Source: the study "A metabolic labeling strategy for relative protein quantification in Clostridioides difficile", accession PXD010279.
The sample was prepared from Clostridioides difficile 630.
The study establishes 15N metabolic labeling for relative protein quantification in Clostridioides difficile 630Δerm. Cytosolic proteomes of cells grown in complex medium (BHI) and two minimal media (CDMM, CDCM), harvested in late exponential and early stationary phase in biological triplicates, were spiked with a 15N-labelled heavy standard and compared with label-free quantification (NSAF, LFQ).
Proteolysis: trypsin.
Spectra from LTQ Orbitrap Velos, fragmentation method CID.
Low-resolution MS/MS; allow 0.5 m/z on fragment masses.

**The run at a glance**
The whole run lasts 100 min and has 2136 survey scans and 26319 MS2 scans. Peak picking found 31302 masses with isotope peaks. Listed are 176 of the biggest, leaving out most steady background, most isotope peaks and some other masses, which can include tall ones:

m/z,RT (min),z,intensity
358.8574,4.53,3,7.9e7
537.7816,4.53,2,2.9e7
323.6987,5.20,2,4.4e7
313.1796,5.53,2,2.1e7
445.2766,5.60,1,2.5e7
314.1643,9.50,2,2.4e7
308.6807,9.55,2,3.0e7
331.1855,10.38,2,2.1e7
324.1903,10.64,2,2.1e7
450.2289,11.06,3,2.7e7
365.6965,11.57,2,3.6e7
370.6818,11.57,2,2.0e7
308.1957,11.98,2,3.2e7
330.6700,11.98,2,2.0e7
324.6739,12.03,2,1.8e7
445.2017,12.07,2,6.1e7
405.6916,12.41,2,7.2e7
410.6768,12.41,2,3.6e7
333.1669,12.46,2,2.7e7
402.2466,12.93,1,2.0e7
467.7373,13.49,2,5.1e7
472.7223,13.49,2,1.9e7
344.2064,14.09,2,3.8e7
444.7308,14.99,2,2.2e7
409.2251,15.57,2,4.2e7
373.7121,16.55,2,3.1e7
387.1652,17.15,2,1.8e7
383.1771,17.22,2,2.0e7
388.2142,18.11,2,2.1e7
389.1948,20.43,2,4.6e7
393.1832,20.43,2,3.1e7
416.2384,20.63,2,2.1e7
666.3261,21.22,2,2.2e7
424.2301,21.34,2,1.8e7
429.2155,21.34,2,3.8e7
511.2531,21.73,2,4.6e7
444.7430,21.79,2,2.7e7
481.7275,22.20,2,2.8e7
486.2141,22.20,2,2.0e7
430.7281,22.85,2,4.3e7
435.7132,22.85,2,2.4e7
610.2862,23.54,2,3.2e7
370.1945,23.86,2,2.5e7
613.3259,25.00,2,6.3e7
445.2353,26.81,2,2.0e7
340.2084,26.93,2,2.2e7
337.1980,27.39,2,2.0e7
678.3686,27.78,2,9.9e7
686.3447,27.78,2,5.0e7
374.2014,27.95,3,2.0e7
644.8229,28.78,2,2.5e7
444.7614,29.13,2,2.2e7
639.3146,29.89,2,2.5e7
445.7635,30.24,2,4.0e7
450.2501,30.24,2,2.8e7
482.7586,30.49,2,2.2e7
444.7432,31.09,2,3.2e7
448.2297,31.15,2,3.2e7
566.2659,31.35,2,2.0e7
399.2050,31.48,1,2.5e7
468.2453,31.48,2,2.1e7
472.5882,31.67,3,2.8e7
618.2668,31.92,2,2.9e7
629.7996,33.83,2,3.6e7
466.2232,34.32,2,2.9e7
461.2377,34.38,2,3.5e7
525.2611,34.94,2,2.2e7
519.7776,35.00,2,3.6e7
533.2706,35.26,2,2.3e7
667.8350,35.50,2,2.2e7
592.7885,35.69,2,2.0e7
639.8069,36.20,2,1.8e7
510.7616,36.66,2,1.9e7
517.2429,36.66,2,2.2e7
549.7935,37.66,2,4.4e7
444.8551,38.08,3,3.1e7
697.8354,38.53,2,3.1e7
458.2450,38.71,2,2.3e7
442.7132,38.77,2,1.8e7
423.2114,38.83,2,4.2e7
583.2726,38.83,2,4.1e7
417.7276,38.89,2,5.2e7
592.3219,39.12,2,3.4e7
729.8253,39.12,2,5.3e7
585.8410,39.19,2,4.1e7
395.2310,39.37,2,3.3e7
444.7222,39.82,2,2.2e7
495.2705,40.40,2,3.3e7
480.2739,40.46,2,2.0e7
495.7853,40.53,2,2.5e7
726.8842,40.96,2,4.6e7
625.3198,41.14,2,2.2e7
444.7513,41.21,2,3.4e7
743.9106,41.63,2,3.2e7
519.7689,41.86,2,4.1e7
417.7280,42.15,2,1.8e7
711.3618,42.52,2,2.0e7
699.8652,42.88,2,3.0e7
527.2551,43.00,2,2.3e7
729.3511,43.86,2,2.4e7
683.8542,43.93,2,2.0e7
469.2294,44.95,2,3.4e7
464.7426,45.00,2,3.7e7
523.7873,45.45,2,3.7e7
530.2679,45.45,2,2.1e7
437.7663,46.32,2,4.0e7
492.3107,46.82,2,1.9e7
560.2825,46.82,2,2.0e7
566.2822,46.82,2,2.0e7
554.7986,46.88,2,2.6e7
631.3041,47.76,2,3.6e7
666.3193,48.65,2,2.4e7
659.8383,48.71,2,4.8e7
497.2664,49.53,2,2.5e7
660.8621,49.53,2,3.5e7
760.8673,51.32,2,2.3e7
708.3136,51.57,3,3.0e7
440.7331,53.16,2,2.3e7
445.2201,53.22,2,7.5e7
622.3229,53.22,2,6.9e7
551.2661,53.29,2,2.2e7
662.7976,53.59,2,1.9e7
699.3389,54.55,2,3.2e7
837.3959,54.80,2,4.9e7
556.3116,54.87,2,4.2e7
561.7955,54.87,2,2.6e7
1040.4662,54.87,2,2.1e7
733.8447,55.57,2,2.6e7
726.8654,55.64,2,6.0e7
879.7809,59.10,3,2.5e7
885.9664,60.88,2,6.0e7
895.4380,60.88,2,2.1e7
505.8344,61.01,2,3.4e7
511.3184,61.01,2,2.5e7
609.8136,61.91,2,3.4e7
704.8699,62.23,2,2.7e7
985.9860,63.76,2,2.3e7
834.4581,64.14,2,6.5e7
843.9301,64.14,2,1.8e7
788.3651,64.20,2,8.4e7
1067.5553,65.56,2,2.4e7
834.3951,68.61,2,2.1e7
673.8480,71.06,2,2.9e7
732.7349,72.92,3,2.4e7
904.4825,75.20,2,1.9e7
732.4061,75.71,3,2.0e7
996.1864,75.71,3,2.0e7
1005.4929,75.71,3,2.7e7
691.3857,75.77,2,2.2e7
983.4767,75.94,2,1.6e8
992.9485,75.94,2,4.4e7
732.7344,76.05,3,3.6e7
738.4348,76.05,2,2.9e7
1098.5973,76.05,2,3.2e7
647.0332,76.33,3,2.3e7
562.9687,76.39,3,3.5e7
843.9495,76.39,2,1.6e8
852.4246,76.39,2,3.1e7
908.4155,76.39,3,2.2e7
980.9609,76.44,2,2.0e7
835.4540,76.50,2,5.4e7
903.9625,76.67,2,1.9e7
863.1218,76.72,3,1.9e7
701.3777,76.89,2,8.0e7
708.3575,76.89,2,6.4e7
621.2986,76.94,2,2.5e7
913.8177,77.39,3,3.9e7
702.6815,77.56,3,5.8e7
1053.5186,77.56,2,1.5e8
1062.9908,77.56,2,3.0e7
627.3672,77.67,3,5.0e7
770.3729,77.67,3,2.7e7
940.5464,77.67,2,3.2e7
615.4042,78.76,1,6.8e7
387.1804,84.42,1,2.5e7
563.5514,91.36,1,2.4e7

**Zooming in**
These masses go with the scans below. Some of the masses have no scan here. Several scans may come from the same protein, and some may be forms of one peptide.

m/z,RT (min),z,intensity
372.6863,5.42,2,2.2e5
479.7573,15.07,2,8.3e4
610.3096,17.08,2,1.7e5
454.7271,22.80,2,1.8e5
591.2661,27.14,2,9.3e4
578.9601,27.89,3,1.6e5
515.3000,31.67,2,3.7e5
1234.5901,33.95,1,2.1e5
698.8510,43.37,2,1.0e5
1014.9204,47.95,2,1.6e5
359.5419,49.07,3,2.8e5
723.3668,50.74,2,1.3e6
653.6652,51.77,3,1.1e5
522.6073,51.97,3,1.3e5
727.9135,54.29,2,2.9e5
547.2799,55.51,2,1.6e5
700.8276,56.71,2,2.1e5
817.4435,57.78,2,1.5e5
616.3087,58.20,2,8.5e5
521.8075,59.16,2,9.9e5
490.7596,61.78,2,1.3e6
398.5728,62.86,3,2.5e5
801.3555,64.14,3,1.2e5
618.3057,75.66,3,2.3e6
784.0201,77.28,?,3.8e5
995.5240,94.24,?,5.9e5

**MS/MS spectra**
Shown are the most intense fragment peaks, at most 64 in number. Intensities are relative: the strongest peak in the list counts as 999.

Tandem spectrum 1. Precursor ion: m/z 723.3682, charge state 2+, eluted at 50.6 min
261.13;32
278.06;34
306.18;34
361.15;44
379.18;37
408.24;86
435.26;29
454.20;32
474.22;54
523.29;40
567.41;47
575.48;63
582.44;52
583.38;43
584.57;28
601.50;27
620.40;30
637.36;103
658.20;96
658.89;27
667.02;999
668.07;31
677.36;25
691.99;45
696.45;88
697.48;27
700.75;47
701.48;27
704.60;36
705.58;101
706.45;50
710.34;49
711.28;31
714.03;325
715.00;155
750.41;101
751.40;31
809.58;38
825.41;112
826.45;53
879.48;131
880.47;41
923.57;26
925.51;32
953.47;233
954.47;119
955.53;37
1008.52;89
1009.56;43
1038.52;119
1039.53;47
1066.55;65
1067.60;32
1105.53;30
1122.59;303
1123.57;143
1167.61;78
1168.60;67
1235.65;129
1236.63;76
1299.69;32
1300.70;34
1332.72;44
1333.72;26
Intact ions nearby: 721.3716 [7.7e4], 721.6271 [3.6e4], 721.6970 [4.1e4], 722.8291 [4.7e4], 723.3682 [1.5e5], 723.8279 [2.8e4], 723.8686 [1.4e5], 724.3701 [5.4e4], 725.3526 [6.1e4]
Peaks accounted for: {"261.13": "y2", "408.24": "y3", "523.29": "y4", "637.36": "y5", "750.41": "y6", "879.48": "y7", "1008.52": "y8", "1122.59": "y9", "1235.65": "y10", "1332.72": "y11", "667.02": "y11^2", "567.41": "b5", "696.45": "b6", "809.58": "b7", "923.57": "b8", "1038.52": "b9", "1299.69": "b11", "620.40": "y5-NH3", "1105.53": "y9-NH3", "306.18": "b3-H2O", "1167.61": "b10-H2O", "714.03": "precursor-H2O^2", "697.48": "b6 isotope", "751.40": "y6 isotope", "880.47": "y7 isotope", "1009.56": "y8 isotope", "1039.53": "b9 isotope", "1123.57": "y9 isotope", "1236.63": "y10 isotope", "1333.72": "y11 isotope"}
Suggested sequence: IPINEEINDFNK, near certain

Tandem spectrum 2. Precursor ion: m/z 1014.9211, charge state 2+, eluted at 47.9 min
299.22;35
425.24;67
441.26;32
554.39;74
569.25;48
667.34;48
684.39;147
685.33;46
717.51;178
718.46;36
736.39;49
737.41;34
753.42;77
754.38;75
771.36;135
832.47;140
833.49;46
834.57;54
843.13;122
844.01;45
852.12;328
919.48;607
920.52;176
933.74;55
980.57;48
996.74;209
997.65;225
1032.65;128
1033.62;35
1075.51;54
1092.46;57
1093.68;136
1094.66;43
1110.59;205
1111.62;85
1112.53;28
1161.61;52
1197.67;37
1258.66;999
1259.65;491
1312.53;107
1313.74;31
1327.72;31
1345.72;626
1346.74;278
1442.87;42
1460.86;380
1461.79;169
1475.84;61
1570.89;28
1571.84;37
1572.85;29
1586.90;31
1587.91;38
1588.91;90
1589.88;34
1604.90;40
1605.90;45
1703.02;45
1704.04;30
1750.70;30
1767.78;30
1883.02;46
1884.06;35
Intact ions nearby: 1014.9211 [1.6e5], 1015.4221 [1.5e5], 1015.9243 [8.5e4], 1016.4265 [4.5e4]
Peaks accounted for: {"425.24": "y3", "554.39": "y4", "717.51": "y5", "832.47": "y6", "919.48": "y7", "1032.65": "y8", "1161.61": "y9", "1258.66": "y10", "1345.72": "y11", "1460.86": "y12", "1588.91": "y13", "852.12": "y14^2", "933.74": "y15^2", "441.26": "b3", "569.25": "b4", "684.39": "b5", "771.36": "b6", "997.65": "b8", "1110.59": "b9", "1197.67": "b10", "1312.53": "b11", "1475.84": "b12", "1604.90": "b13", "1767.78": "b14", "1883.02": "b15", "1327.72": "y11-H2O", "1442.87": "y12-H2O", "1570.89": "y13-H2O", "1571.84": "y13-NH3", "843.13": "y14-H2O^2", "667.34": "b5-NH3", "753.42": "b6-H2O", "980.57": "b8-NH3", "1092.46": "b9-H2O", "1093.68": "b9-NH3", "1586.90": "b13-H2O", "1750.70": "b14-NH3", "299.22": "a2", "685.33": "b5 isotope", "718.46": "y5 isotope", "833.49": "y6 isotope", "920.52": "y7 isotope", "1033.62": "y8 isotope", "1094.66": "b9-NH3 isotope", "1111.62": "b9 isotope", "1259.65": "y10 isotope", "1346.74": "y11 isotope", "1461.79": "y12 isotope", "1572.85": "y13-NH3 isotope", "1589.88": "y13 isotope", "1605.90": "b13 isotope", "1884.06": "b15 isotope"}
Suggested sequence: YYNQDSPEISDYEYDK, near certain

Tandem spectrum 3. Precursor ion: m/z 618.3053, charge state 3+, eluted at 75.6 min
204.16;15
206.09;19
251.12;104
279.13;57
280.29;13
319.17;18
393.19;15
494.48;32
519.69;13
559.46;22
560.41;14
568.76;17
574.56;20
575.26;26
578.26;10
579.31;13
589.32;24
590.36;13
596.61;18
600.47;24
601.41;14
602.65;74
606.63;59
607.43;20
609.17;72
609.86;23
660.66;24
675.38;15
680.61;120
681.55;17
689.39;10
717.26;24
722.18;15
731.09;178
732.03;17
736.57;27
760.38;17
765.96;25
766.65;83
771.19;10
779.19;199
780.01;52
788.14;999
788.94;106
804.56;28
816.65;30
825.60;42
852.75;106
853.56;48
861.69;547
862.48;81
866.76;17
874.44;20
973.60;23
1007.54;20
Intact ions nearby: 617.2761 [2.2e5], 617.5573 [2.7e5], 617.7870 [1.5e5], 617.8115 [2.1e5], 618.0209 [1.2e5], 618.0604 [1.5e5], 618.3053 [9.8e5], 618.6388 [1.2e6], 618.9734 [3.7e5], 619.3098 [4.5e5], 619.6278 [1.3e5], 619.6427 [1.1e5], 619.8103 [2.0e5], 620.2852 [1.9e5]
Peaks accounted for: {"804.56": "y7", "559.46": "y10^2", "680.61": "y12^2", "731.09": "y13^2", "788.14": "y14^2", "861.69": "y15^2", "279.13": "b2", "494.48": "b4", "736.57": "b6", "825.60": "b14^2", "779.19": "y14-H2O^2", "852.75": "y15-H2O^2", "816.65": "b14-H2O^2", "251.12": "a2"}
Suggested sequence: MFNTIEEAIEDIKN[+0.9840]GK, near certain

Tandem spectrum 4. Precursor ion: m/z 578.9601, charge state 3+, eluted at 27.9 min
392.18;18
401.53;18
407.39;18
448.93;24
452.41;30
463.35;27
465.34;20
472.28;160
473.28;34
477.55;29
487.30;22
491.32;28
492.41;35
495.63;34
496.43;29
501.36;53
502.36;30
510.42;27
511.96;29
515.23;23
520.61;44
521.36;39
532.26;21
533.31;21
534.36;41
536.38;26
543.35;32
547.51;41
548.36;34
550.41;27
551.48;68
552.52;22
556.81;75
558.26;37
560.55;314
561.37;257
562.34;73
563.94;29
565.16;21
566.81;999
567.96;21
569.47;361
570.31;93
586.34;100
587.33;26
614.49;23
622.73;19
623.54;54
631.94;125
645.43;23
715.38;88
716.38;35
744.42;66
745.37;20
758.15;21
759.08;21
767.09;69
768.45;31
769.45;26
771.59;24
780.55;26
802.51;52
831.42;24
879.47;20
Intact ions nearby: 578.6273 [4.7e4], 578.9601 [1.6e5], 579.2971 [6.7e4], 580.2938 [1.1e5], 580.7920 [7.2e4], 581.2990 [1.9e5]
Peaks accounted for: {"472.28": "y4", "586.34": "y5", "715.38": "y6", "802.51": "y7", "744.42": "b7", "831.42": "b8", "631.94": "b12^2", "473.28": "y4 isotope", "587.33": "y5 isotope", "745.37": "b7 isotope"}
Suggested sequence: SNTDKVVSTSENPSIR selected as M+1, near certain

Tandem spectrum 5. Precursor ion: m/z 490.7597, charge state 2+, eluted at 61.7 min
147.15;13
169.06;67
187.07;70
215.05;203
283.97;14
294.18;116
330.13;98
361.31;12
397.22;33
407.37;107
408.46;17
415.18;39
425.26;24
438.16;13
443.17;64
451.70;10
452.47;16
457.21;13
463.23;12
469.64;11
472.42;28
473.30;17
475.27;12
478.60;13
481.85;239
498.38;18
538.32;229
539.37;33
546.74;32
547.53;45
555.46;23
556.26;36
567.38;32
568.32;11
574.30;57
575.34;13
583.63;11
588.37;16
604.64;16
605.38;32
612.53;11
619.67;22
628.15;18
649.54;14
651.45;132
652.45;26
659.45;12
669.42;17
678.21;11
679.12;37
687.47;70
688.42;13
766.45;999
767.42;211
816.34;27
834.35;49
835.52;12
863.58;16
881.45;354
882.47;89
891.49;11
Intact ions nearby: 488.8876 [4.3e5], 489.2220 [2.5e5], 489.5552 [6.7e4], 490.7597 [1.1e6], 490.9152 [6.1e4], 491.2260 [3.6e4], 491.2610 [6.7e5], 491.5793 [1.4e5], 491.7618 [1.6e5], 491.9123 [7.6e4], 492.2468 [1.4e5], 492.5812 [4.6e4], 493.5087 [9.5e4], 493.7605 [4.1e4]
Peaks accounted for: {"294.18": "y2", "407.37": "y3", "538.32": "y4", "651.45": "y5", "766.45": "y6", "881.45": "y7", "215.05": "b2", "330.13": "b3", "443.17": "b4", "574.30": "b5", "687.47": "b6", "834.35": "b7", "425.26": "b4-H2O", "556.26": "b5-H2O", "816.34": "b7-H2O", "187.07": "a2", "415.18": "a4", "481.85": "precursor-H2O^2", "408.46": "y3 isotope", "539.37": "y4 isotope", "575.34": "b5 isotope", "652.45": "y5 isotope", "688.42": "b6 isotope", "767.42": "y6 isotope", "835.52": "b7 isotope", "882.47": "y7 isotope"}
Suggested sequence: VDDLMIFK, very likely; else VDDIIMFK, long shot

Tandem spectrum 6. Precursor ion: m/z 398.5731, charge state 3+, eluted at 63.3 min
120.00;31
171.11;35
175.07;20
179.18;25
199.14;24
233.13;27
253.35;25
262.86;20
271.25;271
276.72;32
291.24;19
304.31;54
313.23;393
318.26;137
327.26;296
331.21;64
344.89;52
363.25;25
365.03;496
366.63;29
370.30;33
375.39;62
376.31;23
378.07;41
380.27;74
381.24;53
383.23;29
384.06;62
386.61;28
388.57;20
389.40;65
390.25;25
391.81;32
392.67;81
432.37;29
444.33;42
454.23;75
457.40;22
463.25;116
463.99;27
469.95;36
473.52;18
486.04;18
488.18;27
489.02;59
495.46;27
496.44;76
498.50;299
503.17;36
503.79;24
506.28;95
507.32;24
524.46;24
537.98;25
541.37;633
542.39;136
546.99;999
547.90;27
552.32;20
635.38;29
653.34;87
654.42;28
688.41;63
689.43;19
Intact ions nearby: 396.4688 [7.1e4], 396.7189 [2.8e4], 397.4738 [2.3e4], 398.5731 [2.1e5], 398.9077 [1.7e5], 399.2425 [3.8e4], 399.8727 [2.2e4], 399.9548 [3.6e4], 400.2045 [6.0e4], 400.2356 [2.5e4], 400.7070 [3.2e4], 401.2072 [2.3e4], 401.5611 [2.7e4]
Peaks accounted for: {"331.21": "y3", "444.33": "y4", "541.37": "y5", "271.25": "y5^2", "688.41": "y6", "498.50": "y9^2", "546.99": "y10^2", "365.03": "y10^3", "199.14": "b2", "506.28": "b5", "653.34": "b6", "327.26": "b6^2", "313.23": "y3-H2O", "318.26": "b6-H2O^2", "171.11": "a2", "120.00": "imm. F", "507.32": "b5 isotope", "542.39": "y5 isotope", "654.42": "b6 isotope", "689.43": "y6 isotope"}
Suggested sequence: TPGHIFPLIAK, near certain

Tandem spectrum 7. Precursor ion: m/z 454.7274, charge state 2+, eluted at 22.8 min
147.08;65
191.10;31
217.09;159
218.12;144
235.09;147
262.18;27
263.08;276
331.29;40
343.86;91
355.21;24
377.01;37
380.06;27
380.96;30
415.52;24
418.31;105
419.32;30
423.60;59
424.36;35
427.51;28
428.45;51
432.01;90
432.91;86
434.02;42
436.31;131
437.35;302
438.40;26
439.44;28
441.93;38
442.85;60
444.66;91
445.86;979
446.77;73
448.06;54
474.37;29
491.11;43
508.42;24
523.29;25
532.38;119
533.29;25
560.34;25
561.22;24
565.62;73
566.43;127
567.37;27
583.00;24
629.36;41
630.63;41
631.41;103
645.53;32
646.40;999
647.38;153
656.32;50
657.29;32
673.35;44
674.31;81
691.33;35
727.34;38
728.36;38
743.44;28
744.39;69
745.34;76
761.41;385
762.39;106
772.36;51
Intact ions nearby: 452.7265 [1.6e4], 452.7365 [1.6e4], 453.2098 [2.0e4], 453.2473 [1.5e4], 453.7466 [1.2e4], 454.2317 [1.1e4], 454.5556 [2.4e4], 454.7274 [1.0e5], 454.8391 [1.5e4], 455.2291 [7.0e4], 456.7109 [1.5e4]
Peaks accounted for: {"147.08": "y1", "331.29": "y3", "418.31": "y4", "532.38": "y5", "646.40": "y6", "761.41": "y7", "263.08": "b2", "691.33": "b6", "762.39": "b7", "629.36": "y6-NH3", "743.44": "y7-H2O", "560.34": "b5-H2O", "673.35": "b6-H2O", "674.31": "b6-NH3", "745.34": "b7-NH3", "235.09": "a2", "445.86": "precursor-H2O^2", "419.32": "y4 isotope", "533.29": "y5 isotope", "647.38": "y6 isotope"}
Suggested sequence: FDNNSIAK, near certain

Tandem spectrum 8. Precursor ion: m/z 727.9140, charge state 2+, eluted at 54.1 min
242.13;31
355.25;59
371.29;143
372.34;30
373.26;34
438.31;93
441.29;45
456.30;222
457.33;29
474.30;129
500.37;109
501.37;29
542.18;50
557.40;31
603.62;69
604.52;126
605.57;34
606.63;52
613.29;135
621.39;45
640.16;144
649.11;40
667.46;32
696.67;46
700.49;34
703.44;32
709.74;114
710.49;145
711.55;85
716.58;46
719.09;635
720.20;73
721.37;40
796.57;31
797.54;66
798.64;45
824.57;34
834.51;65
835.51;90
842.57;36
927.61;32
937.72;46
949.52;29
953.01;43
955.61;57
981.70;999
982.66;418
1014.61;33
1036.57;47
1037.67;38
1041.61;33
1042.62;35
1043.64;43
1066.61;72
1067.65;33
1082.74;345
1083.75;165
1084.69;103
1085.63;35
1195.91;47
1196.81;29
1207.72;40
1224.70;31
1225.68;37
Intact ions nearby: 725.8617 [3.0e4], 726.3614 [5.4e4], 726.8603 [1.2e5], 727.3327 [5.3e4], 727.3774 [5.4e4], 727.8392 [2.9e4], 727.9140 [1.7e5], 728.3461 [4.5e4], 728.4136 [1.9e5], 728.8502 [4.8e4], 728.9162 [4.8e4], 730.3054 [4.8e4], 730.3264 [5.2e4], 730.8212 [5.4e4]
Peaks accounted for: {"371.29": "y3", "500.37": "y4", "613.29": "y5", "797.54": "y7", "981.70": "y9", "1082.74": "y10", "373.26": "b4", "474.30": "b5", "842.57": "b9", "955.61": "b10", "1084.69": "b11", "640.16": "y12-H2O^2", "242.13": "b3-H2O", "355.25": "b4-H2O", "456.30": "b5-H2O", "824.57": "b9-H2O", "1066.61": "b11-H2O", "927.61": "a10", "719.09": "precursor-H2O^2", "372.34": "y3 isotope", "501.37": "y4 isotope", "982.66": "y9 isotope", "1067.65": "b11-H2O isotope", "1083.75": "y10 isotope", "1085.63": "b11 isotope"}
Suggested sequence: TGTITPSAILEPVR, near certain

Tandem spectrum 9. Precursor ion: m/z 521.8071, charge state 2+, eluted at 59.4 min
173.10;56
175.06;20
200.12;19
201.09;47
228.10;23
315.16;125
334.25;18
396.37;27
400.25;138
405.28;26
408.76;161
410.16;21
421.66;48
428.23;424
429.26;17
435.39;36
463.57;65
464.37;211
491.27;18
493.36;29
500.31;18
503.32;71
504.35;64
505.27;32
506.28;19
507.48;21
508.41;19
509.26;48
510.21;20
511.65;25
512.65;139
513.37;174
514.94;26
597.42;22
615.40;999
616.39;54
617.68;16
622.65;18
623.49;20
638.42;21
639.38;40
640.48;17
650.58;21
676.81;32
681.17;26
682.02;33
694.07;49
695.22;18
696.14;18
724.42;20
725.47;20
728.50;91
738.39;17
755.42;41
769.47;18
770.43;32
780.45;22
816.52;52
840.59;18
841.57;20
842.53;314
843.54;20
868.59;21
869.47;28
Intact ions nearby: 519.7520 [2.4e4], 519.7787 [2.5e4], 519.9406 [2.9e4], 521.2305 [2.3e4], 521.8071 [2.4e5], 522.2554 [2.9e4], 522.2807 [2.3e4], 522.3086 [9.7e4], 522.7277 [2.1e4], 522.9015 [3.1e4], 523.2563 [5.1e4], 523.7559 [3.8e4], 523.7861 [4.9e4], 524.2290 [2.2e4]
Peaks accounted for: {"175.06": "y1", "405.28": "y3", "615.40": "y5", "728.50": "y6", "842.53": "y7", "201.09": "b2", "315.16": "b3", "428.23": "b4", "638.42": "b6", "769.47": "b7", "868.59": "b8", "410.16": "b4-H2O", "173.10": "a2", "400.25": "a4", "512.65": "precursor-H2O^2", "429.26": "b4 isotope", "616.39": "y5 isotope", "843.54": "y7 isotope"}
Suggested sequence: SLNIPLMVR, near certain

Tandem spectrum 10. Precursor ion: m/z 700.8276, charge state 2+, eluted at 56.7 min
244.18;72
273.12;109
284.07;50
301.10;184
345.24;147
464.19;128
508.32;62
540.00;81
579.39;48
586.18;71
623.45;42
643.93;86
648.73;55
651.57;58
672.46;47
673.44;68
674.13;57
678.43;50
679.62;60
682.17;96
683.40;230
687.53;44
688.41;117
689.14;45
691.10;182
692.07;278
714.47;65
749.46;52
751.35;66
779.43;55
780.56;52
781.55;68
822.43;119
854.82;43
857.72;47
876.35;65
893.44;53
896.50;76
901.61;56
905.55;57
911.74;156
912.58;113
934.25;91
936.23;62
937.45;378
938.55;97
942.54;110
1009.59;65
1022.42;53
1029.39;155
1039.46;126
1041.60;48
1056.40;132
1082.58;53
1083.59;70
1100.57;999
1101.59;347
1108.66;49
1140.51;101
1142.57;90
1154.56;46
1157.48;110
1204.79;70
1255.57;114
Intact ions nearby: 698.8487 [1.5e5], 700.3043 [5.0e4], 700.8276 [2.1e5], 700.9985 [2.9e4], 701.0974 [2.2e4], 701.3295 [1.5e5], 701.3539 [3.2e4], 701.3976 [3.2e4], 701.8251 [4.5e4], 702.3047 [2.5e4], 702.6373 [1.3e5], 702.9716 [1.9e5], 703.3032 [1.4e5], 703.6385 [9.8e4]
Peaks accounted for: {"244.18": "y2", "345.24": "y3", "508.32": "y4", "822.43": "y7", "937.45": "y8", "1100.57": "y9", "643.93": "y10^2", "301.10": "b2", "464.19": "b3", "893.44": "b7", "1056.40": "b8", "1157.48": "b9", "1082.58": "y9-H2O", "1083.59": "y9-NH3", "284.07": "b2-NH3", "876.35": "b7-NH3", "1039.46": "b8-NH3", "1140.51": "b9-NH3", "273.12": "a2", "692.07": "precursor-H2O^2", "938.55": "y8 isotope", "1101.59": "y9 isotope"}
Suggested sequence: NWYDSNLYTPK, near certain

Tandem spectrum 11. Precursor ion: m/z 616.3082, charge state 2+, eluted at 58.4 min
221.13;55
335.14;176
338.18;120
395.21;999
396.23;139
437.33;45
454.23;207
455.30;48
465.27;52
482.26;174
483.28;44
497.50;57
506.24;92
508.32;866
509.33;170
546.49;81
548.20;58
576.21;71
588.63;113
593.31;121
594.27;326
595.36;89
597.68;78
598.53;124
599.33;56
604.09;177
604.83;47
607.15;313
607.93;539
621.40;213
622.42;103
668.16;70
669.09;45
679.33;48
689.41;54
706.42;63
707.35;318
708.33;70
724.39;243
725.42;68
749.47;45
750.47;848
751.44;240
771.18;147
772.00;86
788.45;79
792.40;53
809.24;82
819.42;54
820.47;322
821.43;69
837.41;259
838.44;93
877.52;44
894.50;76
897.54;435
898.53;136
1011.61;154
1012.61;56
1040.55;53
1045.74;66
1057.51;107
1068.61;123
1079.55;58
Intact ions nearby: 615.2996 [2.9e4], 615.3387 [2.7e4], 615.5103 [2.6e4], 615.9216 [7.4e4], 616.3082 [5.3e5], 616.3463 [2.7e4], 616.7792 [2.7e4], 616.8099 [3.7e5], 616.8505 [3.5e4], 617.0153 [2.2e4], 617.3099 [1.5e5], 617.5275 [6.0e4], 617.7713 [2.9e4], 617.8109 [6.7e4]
Peaks accounted for: {"338.18": "y2", "395.21": "y3", "508.32": "y4", "621.40": "y5", "750.47": "y6", "897.54": "y7", "1011.61": "y8", "506.24": "y8^2", "1068.61": "y9", "221.13": "b2", "335.14": "b3", "482.26": "b4", "724.39": "b6", "837.41": "b7", "894.50": "b8", "1057.51": "b9", "465.27": "b4-NH3", "593.31": "b5-H2O", "594.27": "b5-NH3", "706.42": "b6-H2O", "707.35": "b6-NH3", "819.42": "b7-H2O", "820.47": "b7-NH3", "877.52": "b8-NH3", "1040.55": "b9-NH3", "454.23": "a4", "607.15": "precursor-H2O^2", "396.23": "y3 isotope", "483.28": "b4 isotope", "509.33": "y4 isotope", "595.36": "b5-NH3 isotope", "622.42": "y5 isotope", "708.33": "b6-NH3 isotope", "725.42": "b6 isotope", "751.44": "y6 isotope", "821.43": "b7-NH3 isotope", "838.44": "b7 isotope", "898.53": "y7 isotope", "1012.61": "y8 isotope"}
Suggested sequence: YGNFEIIGYR, near certain

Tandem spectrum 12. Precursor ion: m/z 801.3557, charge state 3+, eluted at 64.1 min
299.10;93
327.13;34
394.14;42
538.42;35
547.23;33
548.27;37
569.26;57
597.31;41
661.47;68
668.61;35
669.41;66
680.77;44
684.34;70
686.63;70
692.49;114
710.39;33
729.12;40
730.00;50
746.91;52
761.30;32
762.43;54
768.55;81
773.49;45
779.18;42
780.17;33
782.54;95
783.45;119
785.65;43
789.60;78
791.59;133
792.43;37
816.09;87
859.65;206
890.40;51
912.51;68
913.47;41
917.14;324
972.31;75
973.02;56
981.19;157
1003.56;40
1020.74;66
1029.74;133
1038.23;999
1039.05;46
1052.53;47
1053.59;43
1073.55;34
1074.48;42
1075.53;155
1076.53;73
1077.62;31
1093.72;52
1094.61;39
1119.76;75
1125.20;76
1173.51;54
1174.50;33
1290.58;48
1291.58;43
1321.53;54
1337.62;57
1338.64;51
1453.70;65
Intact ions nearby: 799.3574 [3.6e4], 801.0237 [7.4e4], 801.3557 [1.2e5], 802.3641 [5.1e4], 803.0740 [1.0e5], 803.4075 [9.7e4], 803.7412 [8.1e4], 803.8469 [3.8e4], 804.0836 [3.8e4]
Peaks accounted for: {"816.09": "y13^2", "859.65": "y14^2", "917.14": "y15^2", "981.19": "y16^2", "1038.23": "y17^2", "692.49": "y17^3", "327.13": "b2", "569.26": "b4", "684.34": "b5", "299.10": "a2"}
Suggested sequence: YYNQDSPEISDYEYDKLMK selected as M+1, very likely

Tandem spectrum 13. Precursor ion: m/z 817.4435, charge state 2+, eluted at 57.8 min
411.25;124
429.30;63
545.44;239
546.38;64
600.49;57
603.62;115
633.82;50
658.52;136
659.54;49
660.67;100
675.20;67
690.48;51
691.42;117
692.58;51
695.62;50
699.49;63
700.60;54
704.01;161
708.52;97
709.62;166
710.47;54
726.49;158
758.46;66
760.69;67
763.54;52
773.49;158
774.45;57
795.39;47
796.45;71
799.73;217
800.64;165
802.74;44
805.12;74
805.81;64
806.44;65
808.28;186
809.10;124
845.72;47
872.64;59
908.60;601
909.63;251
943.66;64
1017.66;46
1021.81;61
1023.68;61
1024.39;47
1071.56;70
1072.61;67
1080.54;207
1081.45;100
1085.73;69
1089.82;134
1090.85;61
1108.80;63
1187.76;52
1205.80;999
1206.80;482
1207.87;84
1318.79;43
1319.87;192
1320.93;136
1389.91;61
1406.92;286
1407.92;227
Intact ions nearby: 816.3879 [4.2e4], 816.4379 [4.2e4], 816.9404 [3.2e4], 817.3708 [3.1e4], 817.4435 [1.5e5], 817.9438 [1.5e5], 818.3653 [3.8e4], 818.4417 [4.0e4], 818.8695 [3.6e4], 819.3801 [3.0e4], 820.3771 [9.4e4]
Peaks accounted for: {"545.44": "y5", "658.52": "y6", "908.60": "y8", "1021.81": "y9", "1108.80": "y10", "1205.80": "y11", "603.62": "y11^2", "1319.87": "y12", "660.67": "y12^2", "1406.92": "y13", "704.01": "y13^2", "760.69": "y14^2", "429.30": "b4", "726.49": "b7", "1389.91": "y13-NH3", "708.52": "b7-H2O", "796.45": "b8-NH3", "1071.56": "b10-H2O", "411.25": "b4-H2O or y7^2", "546.38": "y5 isotope", "659.54": "y6 isotope", "909.63": "y8 isotope", "1206.80": "y11 isotope", "1320.93": "y12 isotope", "1407.92": "y13 isotope"}
Suggested sequence: NISNPSISYIN[+0.9840]GIIK, very likely

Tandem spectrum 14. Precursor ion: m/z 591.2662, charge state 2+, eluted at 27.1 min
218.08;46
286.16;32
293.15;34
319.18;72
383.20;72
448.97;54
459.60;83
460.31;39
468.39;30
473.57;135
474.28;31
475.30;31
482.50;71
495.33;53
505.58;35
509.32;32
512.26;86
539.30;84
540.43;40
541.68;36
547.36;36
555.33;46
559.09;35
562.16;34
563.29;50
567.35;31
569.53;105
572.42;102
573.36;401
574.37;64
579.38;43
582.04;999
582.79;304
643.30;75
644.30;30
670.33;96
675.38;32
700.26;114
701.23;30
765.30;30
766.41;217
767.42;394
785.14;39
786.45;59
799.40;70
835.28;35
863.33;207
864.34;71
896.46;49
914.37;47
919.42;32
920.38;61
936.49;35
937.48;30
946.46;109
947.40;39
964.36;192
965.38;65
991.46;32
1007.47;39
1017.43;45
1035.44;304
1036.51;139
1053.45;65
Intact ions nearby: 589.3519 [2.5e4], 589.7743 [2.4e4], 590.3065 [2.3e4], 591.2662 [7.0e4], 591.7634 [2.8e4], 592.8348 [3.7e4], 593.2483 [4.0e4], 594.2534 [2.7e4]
Peaks accounted for: {"218.08": "y2", "319.18": "y3", "539.30": "y5", "670.33": "y6", "799.40": "y7", "914.37": "y8", "383.20": "b3", "512.26": "b4", "643.30": "b5", "700.26": "b6", "863.33": "b7", "964.36": "b8", "1035.44": "b9", "896.46": "y8-H2O", "1053.45": "y9-NH3", "495.33": "b4-NH3", "946.46": "b8-H2O", "1017.43": "b9-H2O", "1007.47": "a9", "582.04": "precursor-H2O^2", "540.43": "y5 isotope", "644.30": "b5 isotope", "701.23": "b6 isotope", "864.34": "b7 isotope", "965.38": "b8 isotope", "1036.51": "b9 isotope"}
Suggested sequence: [-17.0265]-QRDEMGYTAK, near certain

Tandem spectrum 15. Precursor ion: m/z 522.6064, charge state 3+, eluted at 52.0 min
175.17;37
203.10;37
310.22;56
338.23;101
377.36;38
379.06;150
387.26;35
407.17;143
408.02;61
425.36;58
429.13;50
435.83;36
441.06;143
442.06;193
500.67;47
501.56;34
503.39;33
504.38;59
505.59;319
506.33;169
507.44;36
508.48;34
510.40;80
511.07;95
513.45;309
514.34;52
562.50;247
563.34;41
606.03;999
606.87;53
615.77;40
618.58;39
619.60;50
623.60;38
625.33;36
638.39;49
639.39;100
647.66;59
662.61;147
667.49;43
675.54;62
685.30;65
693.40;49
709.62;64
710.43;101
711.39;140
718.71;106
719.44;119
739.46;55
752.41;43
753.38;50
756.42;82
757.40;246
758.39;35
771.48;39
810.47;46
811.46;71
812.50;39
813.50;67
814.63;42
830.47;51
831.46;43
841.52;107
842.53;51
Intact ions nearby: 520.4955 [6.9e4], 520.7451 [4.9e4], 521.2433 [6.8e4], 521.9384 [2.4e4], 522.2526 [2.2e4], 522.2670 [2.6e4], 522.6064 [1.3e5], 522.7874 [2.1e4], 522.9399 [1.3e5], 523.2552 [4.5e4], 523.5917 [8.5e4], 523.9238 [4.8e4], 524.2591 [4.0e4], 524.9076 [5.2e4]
Peaks accounted for: {"752.41": "y6", "441.06": "y7^2", "505.59": "y8^2", "562.50": "y9^2", "606.03": "y10^2", "662.61": "y11^2", "442.06": "y11^3", "718.71": "y12^2", "685.30": "b6", "338.23": "b3-H2O"}
Suggested sequence: ELISLEEEHPELK, near certain

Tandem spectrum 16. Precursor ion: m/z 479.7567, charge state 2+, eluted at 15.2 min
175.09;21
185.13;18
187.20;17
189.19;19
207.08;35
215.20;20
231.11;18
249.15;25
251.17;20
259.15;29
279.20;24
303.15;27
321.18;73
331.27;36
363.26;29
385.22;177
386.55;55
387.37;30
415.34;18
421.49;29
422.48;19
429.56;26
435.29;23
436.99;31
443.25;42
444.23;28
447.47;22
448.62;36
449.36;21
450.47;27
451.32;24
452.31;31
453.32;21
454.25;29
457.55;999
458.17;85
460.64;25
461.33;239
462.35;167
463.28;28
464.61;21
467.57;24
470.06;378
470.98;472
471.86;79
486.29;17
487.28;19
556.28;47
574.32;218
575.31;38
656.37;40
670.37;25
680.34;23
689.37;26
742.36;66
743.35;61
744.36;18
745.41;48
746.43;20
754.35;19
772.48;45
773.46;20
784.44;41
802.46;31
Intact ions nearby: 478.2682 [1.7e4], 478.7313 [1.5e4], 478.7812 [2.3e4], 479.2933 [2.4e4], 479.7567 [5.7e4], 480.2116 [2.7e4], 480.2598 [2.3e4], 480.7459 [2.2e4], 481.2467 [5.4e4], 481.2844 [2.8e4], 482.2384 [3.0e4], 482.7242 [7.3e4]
Peaks accounted for: {"175.09": "y1", "574.32": "y5", "689.37": "y6", "802.46": "y7", "385.22": "b3", "670.37": "b6", "556.28": "y5-H2O", "454.25": "b4-H2O", "470.98": "precursor-H2O^2", "575.31": "y5 isotope"}
Suggested sequence: RIDSPTNR, near certain

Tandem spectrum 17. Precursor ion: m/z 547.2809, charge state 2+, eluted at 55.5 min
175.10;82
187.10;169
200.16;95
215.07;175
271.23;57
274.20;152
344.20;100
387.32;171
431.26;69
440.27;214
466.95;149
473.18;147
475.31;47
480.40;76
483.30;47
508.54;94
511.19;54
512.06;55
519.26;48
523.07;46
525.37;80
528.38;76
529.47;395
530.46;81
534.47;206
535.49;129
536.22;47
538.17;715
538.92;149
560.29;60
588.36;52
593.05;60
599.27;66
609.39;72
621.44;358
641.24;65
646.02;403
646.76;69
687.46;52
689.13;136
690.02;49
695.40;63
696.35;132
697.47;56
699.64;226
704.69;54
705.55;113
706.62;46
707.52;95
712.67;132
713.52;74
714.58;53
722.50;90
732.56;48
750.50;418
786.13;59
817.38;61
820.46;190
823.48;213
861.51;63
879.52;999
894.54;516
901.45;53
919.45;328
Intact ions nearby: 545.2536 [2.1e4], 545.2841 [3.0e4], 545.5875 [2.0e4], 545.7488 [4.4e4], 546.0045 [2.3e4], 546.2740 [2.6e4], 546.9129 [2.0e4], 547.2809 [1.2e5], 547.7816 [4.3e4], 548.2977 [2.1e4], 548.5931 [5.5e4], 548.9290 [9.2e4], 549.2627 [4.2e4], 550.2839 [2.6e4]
Peaks accounted for: {"175.10": "y1", "274.20": "y2", "387.32": "y3", "534.47": "y4", "621.44": "y5", "750.50": "y6", "879.52": "y7", "440.27": "y7^2", "215.07": "b2", "344.20": "b3", "473.18": "b4", "560.29": "b5", "820.46": "b7", "919.45": "b8", "861.51": "y7-H2O", "901.45": "b8-H2O", "187.10": "a2", "538.17": "precursor-H2O^2"}
Suggested sequence: DVEESFLVR, near certain

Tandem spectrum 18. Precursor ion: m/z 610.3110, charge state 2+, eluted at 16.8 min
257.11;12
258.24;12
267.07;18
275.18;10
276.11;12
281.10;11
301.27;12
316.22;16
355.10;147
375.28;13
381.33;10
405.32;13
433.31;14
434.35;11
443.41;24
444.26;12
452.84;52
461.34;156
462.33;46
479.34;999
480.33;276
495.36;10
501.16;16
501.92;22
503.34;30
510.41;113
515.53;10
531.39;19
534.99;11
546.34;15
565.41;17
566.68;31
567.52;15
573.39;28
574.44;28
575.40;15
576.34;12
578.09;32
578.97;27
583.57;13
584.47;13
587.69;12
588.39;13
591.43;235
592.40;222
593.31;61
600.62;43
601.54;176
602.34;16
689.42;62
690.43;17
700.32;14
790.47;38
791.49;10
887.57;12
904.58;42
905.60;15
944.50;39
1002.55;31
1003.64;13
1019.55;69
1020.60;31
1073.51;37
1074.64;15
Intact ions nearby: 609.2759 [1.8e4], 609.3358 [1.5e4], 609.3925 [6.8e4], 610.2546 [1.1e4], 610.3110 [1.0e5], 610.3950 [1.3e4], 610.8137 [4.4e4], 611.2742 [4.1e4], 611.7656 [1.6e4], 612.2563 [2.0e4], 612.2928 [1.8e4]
Peaks accounted for: {"503.34": "y4", "689.42": "y6", "790.47": "y7", "904.58": "y8", "452.84": "y8^2", "1019.55": "y9", "510.41": "y9^2", "944.50": "b9", "1073.51": "b10", "1002.55": "y9-NH3", "601.54": "precursor-H2O^2", "690.43": "y6 isotope", "791.49": "y7 isotope", "905.60": "y8 isotope", "1003.64": "y9-NH3 isotope", "1020.60": "y9 isotope", "1074.64": "b10 isotope"}
Suggested sequence: SLDNTGEKVEK, near certain

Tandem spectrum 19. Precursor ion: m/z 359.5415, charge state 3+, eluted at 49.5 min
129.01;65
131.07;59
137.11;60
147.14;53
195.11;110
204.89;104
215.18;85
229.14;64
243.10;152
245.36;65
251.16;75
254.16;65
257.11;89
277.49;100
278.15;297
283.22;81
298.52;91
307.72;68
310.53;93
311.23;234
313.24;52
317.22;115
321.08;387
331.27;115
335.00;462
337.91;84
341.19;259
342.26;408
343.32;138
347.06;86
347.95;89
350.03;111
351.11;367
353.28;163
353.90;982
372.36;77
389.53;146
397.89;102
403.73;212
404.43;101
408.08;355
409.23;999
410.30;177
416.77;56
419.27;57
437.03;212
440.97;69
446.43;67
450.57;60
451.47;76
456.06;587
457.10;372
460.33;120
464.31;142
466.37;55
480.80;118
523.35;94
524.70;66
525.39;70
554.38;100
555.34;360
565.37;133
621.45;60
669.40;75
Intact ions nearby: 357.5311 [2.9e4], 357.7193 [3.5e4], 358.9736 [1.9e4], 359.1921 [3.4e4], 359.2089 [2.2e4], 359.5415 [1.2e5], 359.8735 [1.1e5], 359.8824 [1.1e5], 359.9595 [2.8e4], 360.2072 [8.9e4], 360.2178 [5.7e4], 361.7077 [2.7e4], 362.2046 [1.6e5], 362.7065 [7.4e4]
Peaks accounted for: {"147.14": "y1", "408.08": "y3", "621.45": "y5", "311.23": "y5^2", "456.06": "b4", "555.34": "b5", "278.15": "b5^2", "669.40": "b6", "335.00": "b6^2", "129.01": "y1-H2O", "353.90": "precursor-H2O^3"}
Suggested sequence: KDVIVNNFK, very likely

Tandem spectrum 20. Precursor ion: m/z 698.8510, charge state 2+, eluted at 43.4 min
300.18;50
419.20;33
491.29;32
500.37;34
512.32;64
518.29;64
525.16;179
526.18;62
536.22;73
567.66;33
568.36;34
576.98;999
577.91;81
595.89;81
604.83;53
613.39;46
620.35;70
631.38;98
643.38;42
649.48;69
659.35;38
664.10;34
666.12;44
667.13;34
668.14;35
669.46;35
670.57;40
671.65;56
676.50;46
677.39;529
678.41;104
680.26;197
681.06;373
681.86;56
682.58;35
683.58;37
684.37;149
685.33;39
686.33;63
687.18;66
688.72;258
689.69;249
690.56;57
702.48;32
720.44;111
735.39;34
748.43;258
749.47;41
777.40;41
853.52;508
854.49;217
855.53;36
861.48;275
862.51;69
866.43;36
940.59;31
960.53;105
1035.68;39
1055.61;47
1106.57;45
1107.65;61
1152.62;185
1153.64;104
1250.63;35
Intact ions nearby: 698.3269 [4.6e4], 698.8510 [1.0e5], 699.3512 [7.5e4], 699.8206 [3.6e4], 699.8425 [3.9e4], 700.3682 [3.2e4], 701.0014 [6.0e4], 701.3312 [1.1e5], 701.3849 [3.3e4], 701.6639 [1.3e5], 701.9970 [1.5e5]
Peaks accounted for: {"491.29": "y5", "620.35": "y6", "677.39": "y7", "748.43": "y8", "861.48": "y9", "960.53": "y10", "1107.65": "y11", "604.83": "y12^2", "536.22": "b5", "649.48": "b6", "720.44": "b7", "777.40": "b8", "1035.68": "b10", "1106.57": "b11", "1250.63": "b13", "659.35": "y7-H2O", "595.89": "y12-H2O^2", "419.20": "b4-H2O", "518.29": "b5-H2O", "631.38": "b6-H2O", "702.48": "b7-H2O", "678.41": "y7 isotope", "862.51": "y9 isotope"}
Suggested sequence: STTFVLAGEEAGSK, near certain

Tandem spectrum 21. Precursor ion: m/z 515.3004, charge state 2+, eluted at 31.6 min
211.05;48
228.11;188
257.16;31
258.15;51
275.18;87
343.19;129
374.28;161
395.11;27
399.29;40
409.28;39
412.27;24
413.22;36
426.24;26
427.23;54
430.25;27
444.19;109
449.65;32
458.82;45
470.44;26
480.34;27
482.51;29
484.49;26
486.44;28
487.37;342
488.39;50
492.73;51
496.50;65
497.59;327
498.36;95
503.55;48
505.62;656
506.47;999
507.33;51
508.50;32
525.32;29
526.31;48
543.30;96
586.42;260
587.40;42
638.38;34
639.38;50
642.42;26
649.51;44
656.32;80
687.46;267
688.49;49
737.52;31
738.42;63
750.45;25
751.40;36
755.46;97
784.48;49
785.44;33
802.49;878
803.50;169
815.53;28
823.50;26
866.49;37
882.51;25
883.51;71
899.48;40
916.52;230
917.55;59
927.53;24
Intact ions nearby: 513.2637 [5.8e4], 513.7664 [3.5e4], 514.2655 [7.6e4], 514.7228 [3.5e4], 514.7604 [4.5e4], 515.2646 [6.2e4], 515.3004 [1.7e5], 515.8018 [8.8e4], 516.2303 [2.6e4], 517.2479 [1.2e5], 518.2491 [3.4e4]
Peaks accounted for: {"275.18": "y2", "374.28": "y3", "487.37": "y4", "586.42": "y5", "687.46": "y6", "802.49": "y7", "916.52": "y8", "458.82": "y8^2", "228.11": "b2", "343.19": "b3", "444.19": "b4", "543.30": "b5", "656.32": "b6", "755.46": "b7", "883.51": "b8", "257.16": "y2-H2O", "258.15": "y2-NH3", "784.48": "y7-H2O", "899.48": "y8-NH3", "211.05": "b2-NH3", "426.24": "b4-H2O", "427.23": "b4-NH3", "525.32": "b5-H2O", "526.31": "b5-NH3", "638.38": "b6-H2O", "639.38": "b6-NH3", "737.52": "b7-H2O", "738.42": "b7-NH3", "866.49": "b8-NH3", "506.47": "precursor-H2O^2", "488.39": "y4 isotope", "587.40": "y5 isotope", "688.49": "y6 isotope", "803.50": "y7 isotope", "917.55": "y8 isotope"}
Suggested sequence: INDTVLVQK, near certain

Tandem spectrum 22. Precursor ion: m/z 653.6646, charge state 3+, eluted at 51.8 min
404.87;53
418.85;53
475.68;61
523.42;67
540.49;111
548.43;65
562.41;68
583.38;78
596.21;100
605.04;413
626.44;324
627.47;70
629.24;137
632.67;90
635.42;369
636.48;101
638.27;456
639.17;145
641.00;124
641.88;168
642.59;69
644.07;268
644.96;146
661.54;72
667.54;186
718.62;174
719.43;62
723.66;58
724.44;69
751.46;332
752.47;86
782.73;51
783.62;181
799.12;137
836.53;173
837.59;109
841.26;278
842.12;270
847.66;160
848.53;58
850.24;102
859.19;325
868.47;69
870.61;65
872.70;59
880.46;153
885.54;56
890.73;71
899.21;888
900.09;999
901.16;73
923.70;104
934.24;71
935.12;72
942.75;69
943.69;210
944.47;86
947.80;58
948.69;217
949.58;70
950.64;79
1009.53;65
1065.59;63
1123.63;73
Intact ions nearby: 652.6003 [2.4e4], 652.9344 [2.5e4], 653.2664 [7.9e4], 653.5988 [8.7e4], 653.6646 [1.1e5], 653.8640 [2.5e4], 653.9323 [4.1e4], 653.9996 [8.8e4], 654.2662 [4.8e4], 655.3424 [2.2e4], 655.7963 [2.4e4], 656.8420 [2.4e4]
Peaks accounted for: {"523.42": "y4", "638.27": "y5", "751.46": "y6", "880.46": "y7", "1009.53": "y8", "1123.63": "y9", "562.41": "y9^2", "667.54": "y11^2", "859.19": "y14^2", "923.70": "y15^2", "626.44": "b5", "836.53": "b7", "418.85": "b7^2", "950.64": "b8", "540.49": "b9^2", "605.04": "b10^2", "661.54": "b11^2", "850.24": "b14^2 or y14-H2O^2", "627.47": "b5 isotope", "639.17": "y5 isotope", "752.47": "y6 isotope", "837.59": "b7 isotope"}
Suggested sequence: IENRIPINEEIN[+0.9840]DFNK, very likely; else IENRIPINEEINDFN[+0.9840]K, long shot

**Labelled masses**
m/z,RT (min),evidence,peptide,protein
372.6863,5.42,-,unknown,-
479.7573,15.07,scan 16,RIDSPTNR,ligA
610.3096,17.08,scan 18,SLDNTGEKVEK,ligA
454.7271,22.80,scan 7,FDNNSIAK,dnaD
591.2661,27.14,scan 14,[-17.0265]-QRDEMGYTAK,ligA
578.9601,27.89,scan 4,SNTDKVVSTSENPSIR selected as M+1,dnaD
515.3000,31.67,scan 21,INDTVLVQK,ligA
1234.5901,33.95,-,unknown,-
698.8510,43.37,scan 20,STTFVLAGEEAGSK,ligA
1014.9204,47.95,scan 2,YYNQDSPEISDYEYDK,ligA
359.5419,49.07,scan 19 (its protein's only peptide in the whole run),KDVIVNNFK,Initiator RepB protein family protein (A0AB74QH48) (rests on one peptide)
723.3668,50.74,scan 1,IPINEEINDFNK,ribBA
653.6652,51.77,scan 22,IENRIPINEEIN[+0.9840]DFNK (site uncertain),ribBA
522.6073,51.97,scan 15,ELISLEEEHPELK,ligA
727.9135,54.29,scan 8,TGTITPSAILEPVR,ligA
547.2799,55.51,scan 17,DVEESFLVR,dnaD
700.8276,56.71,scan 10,NWYDSNLYTPK,dnaD
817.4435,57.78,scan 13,NISNPSISYIN[+0.9840]GIIK,dnaD
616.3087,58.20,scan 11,YGNFEIIGYR,ribBA
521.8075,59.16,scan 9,SLNIPLMVR,ribBA
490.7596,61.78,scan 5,VDDLMIFK,ribBA
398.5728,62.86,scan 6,TPGHIFPLIAK,ribBA
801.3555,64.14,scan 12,YYNQDSPEISDYEYDKLMK selected as M+1,ligA
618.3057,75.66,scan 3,MFNTIEEAIEDIKN[+0.9840]GK,ribBA
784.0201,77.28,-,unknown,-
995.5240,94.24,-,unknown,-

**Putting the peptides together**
- Scans 1, 3, 5, 6, 9, 11 and 22: 7 peptides of Riboflavin biosynthesis protein RibBA (ribBA, Q186Q4). These scans cover residues 1-16, 66-74, 121-131, 173-180, 216-225 and 365-380 of its 397 residues.
- Scans 2, 8, 12, 14, 15, 16, 18, 20 and 21: 9 peptides of DNA ligase (ligA, Q180F3). These scans cover residues 21-60, 289-298, 327-340, 364-372, 577-587 and 626-639 of its 674 residues.
- Scans 4, 7, 10, 13 and 17: 5 peptides of DNA replication protein DnaD/DnaB (dnaD, Q181Q4). These scans cover residues 52-59, 118-133, 195-214 and 265-279 of its 352 residues.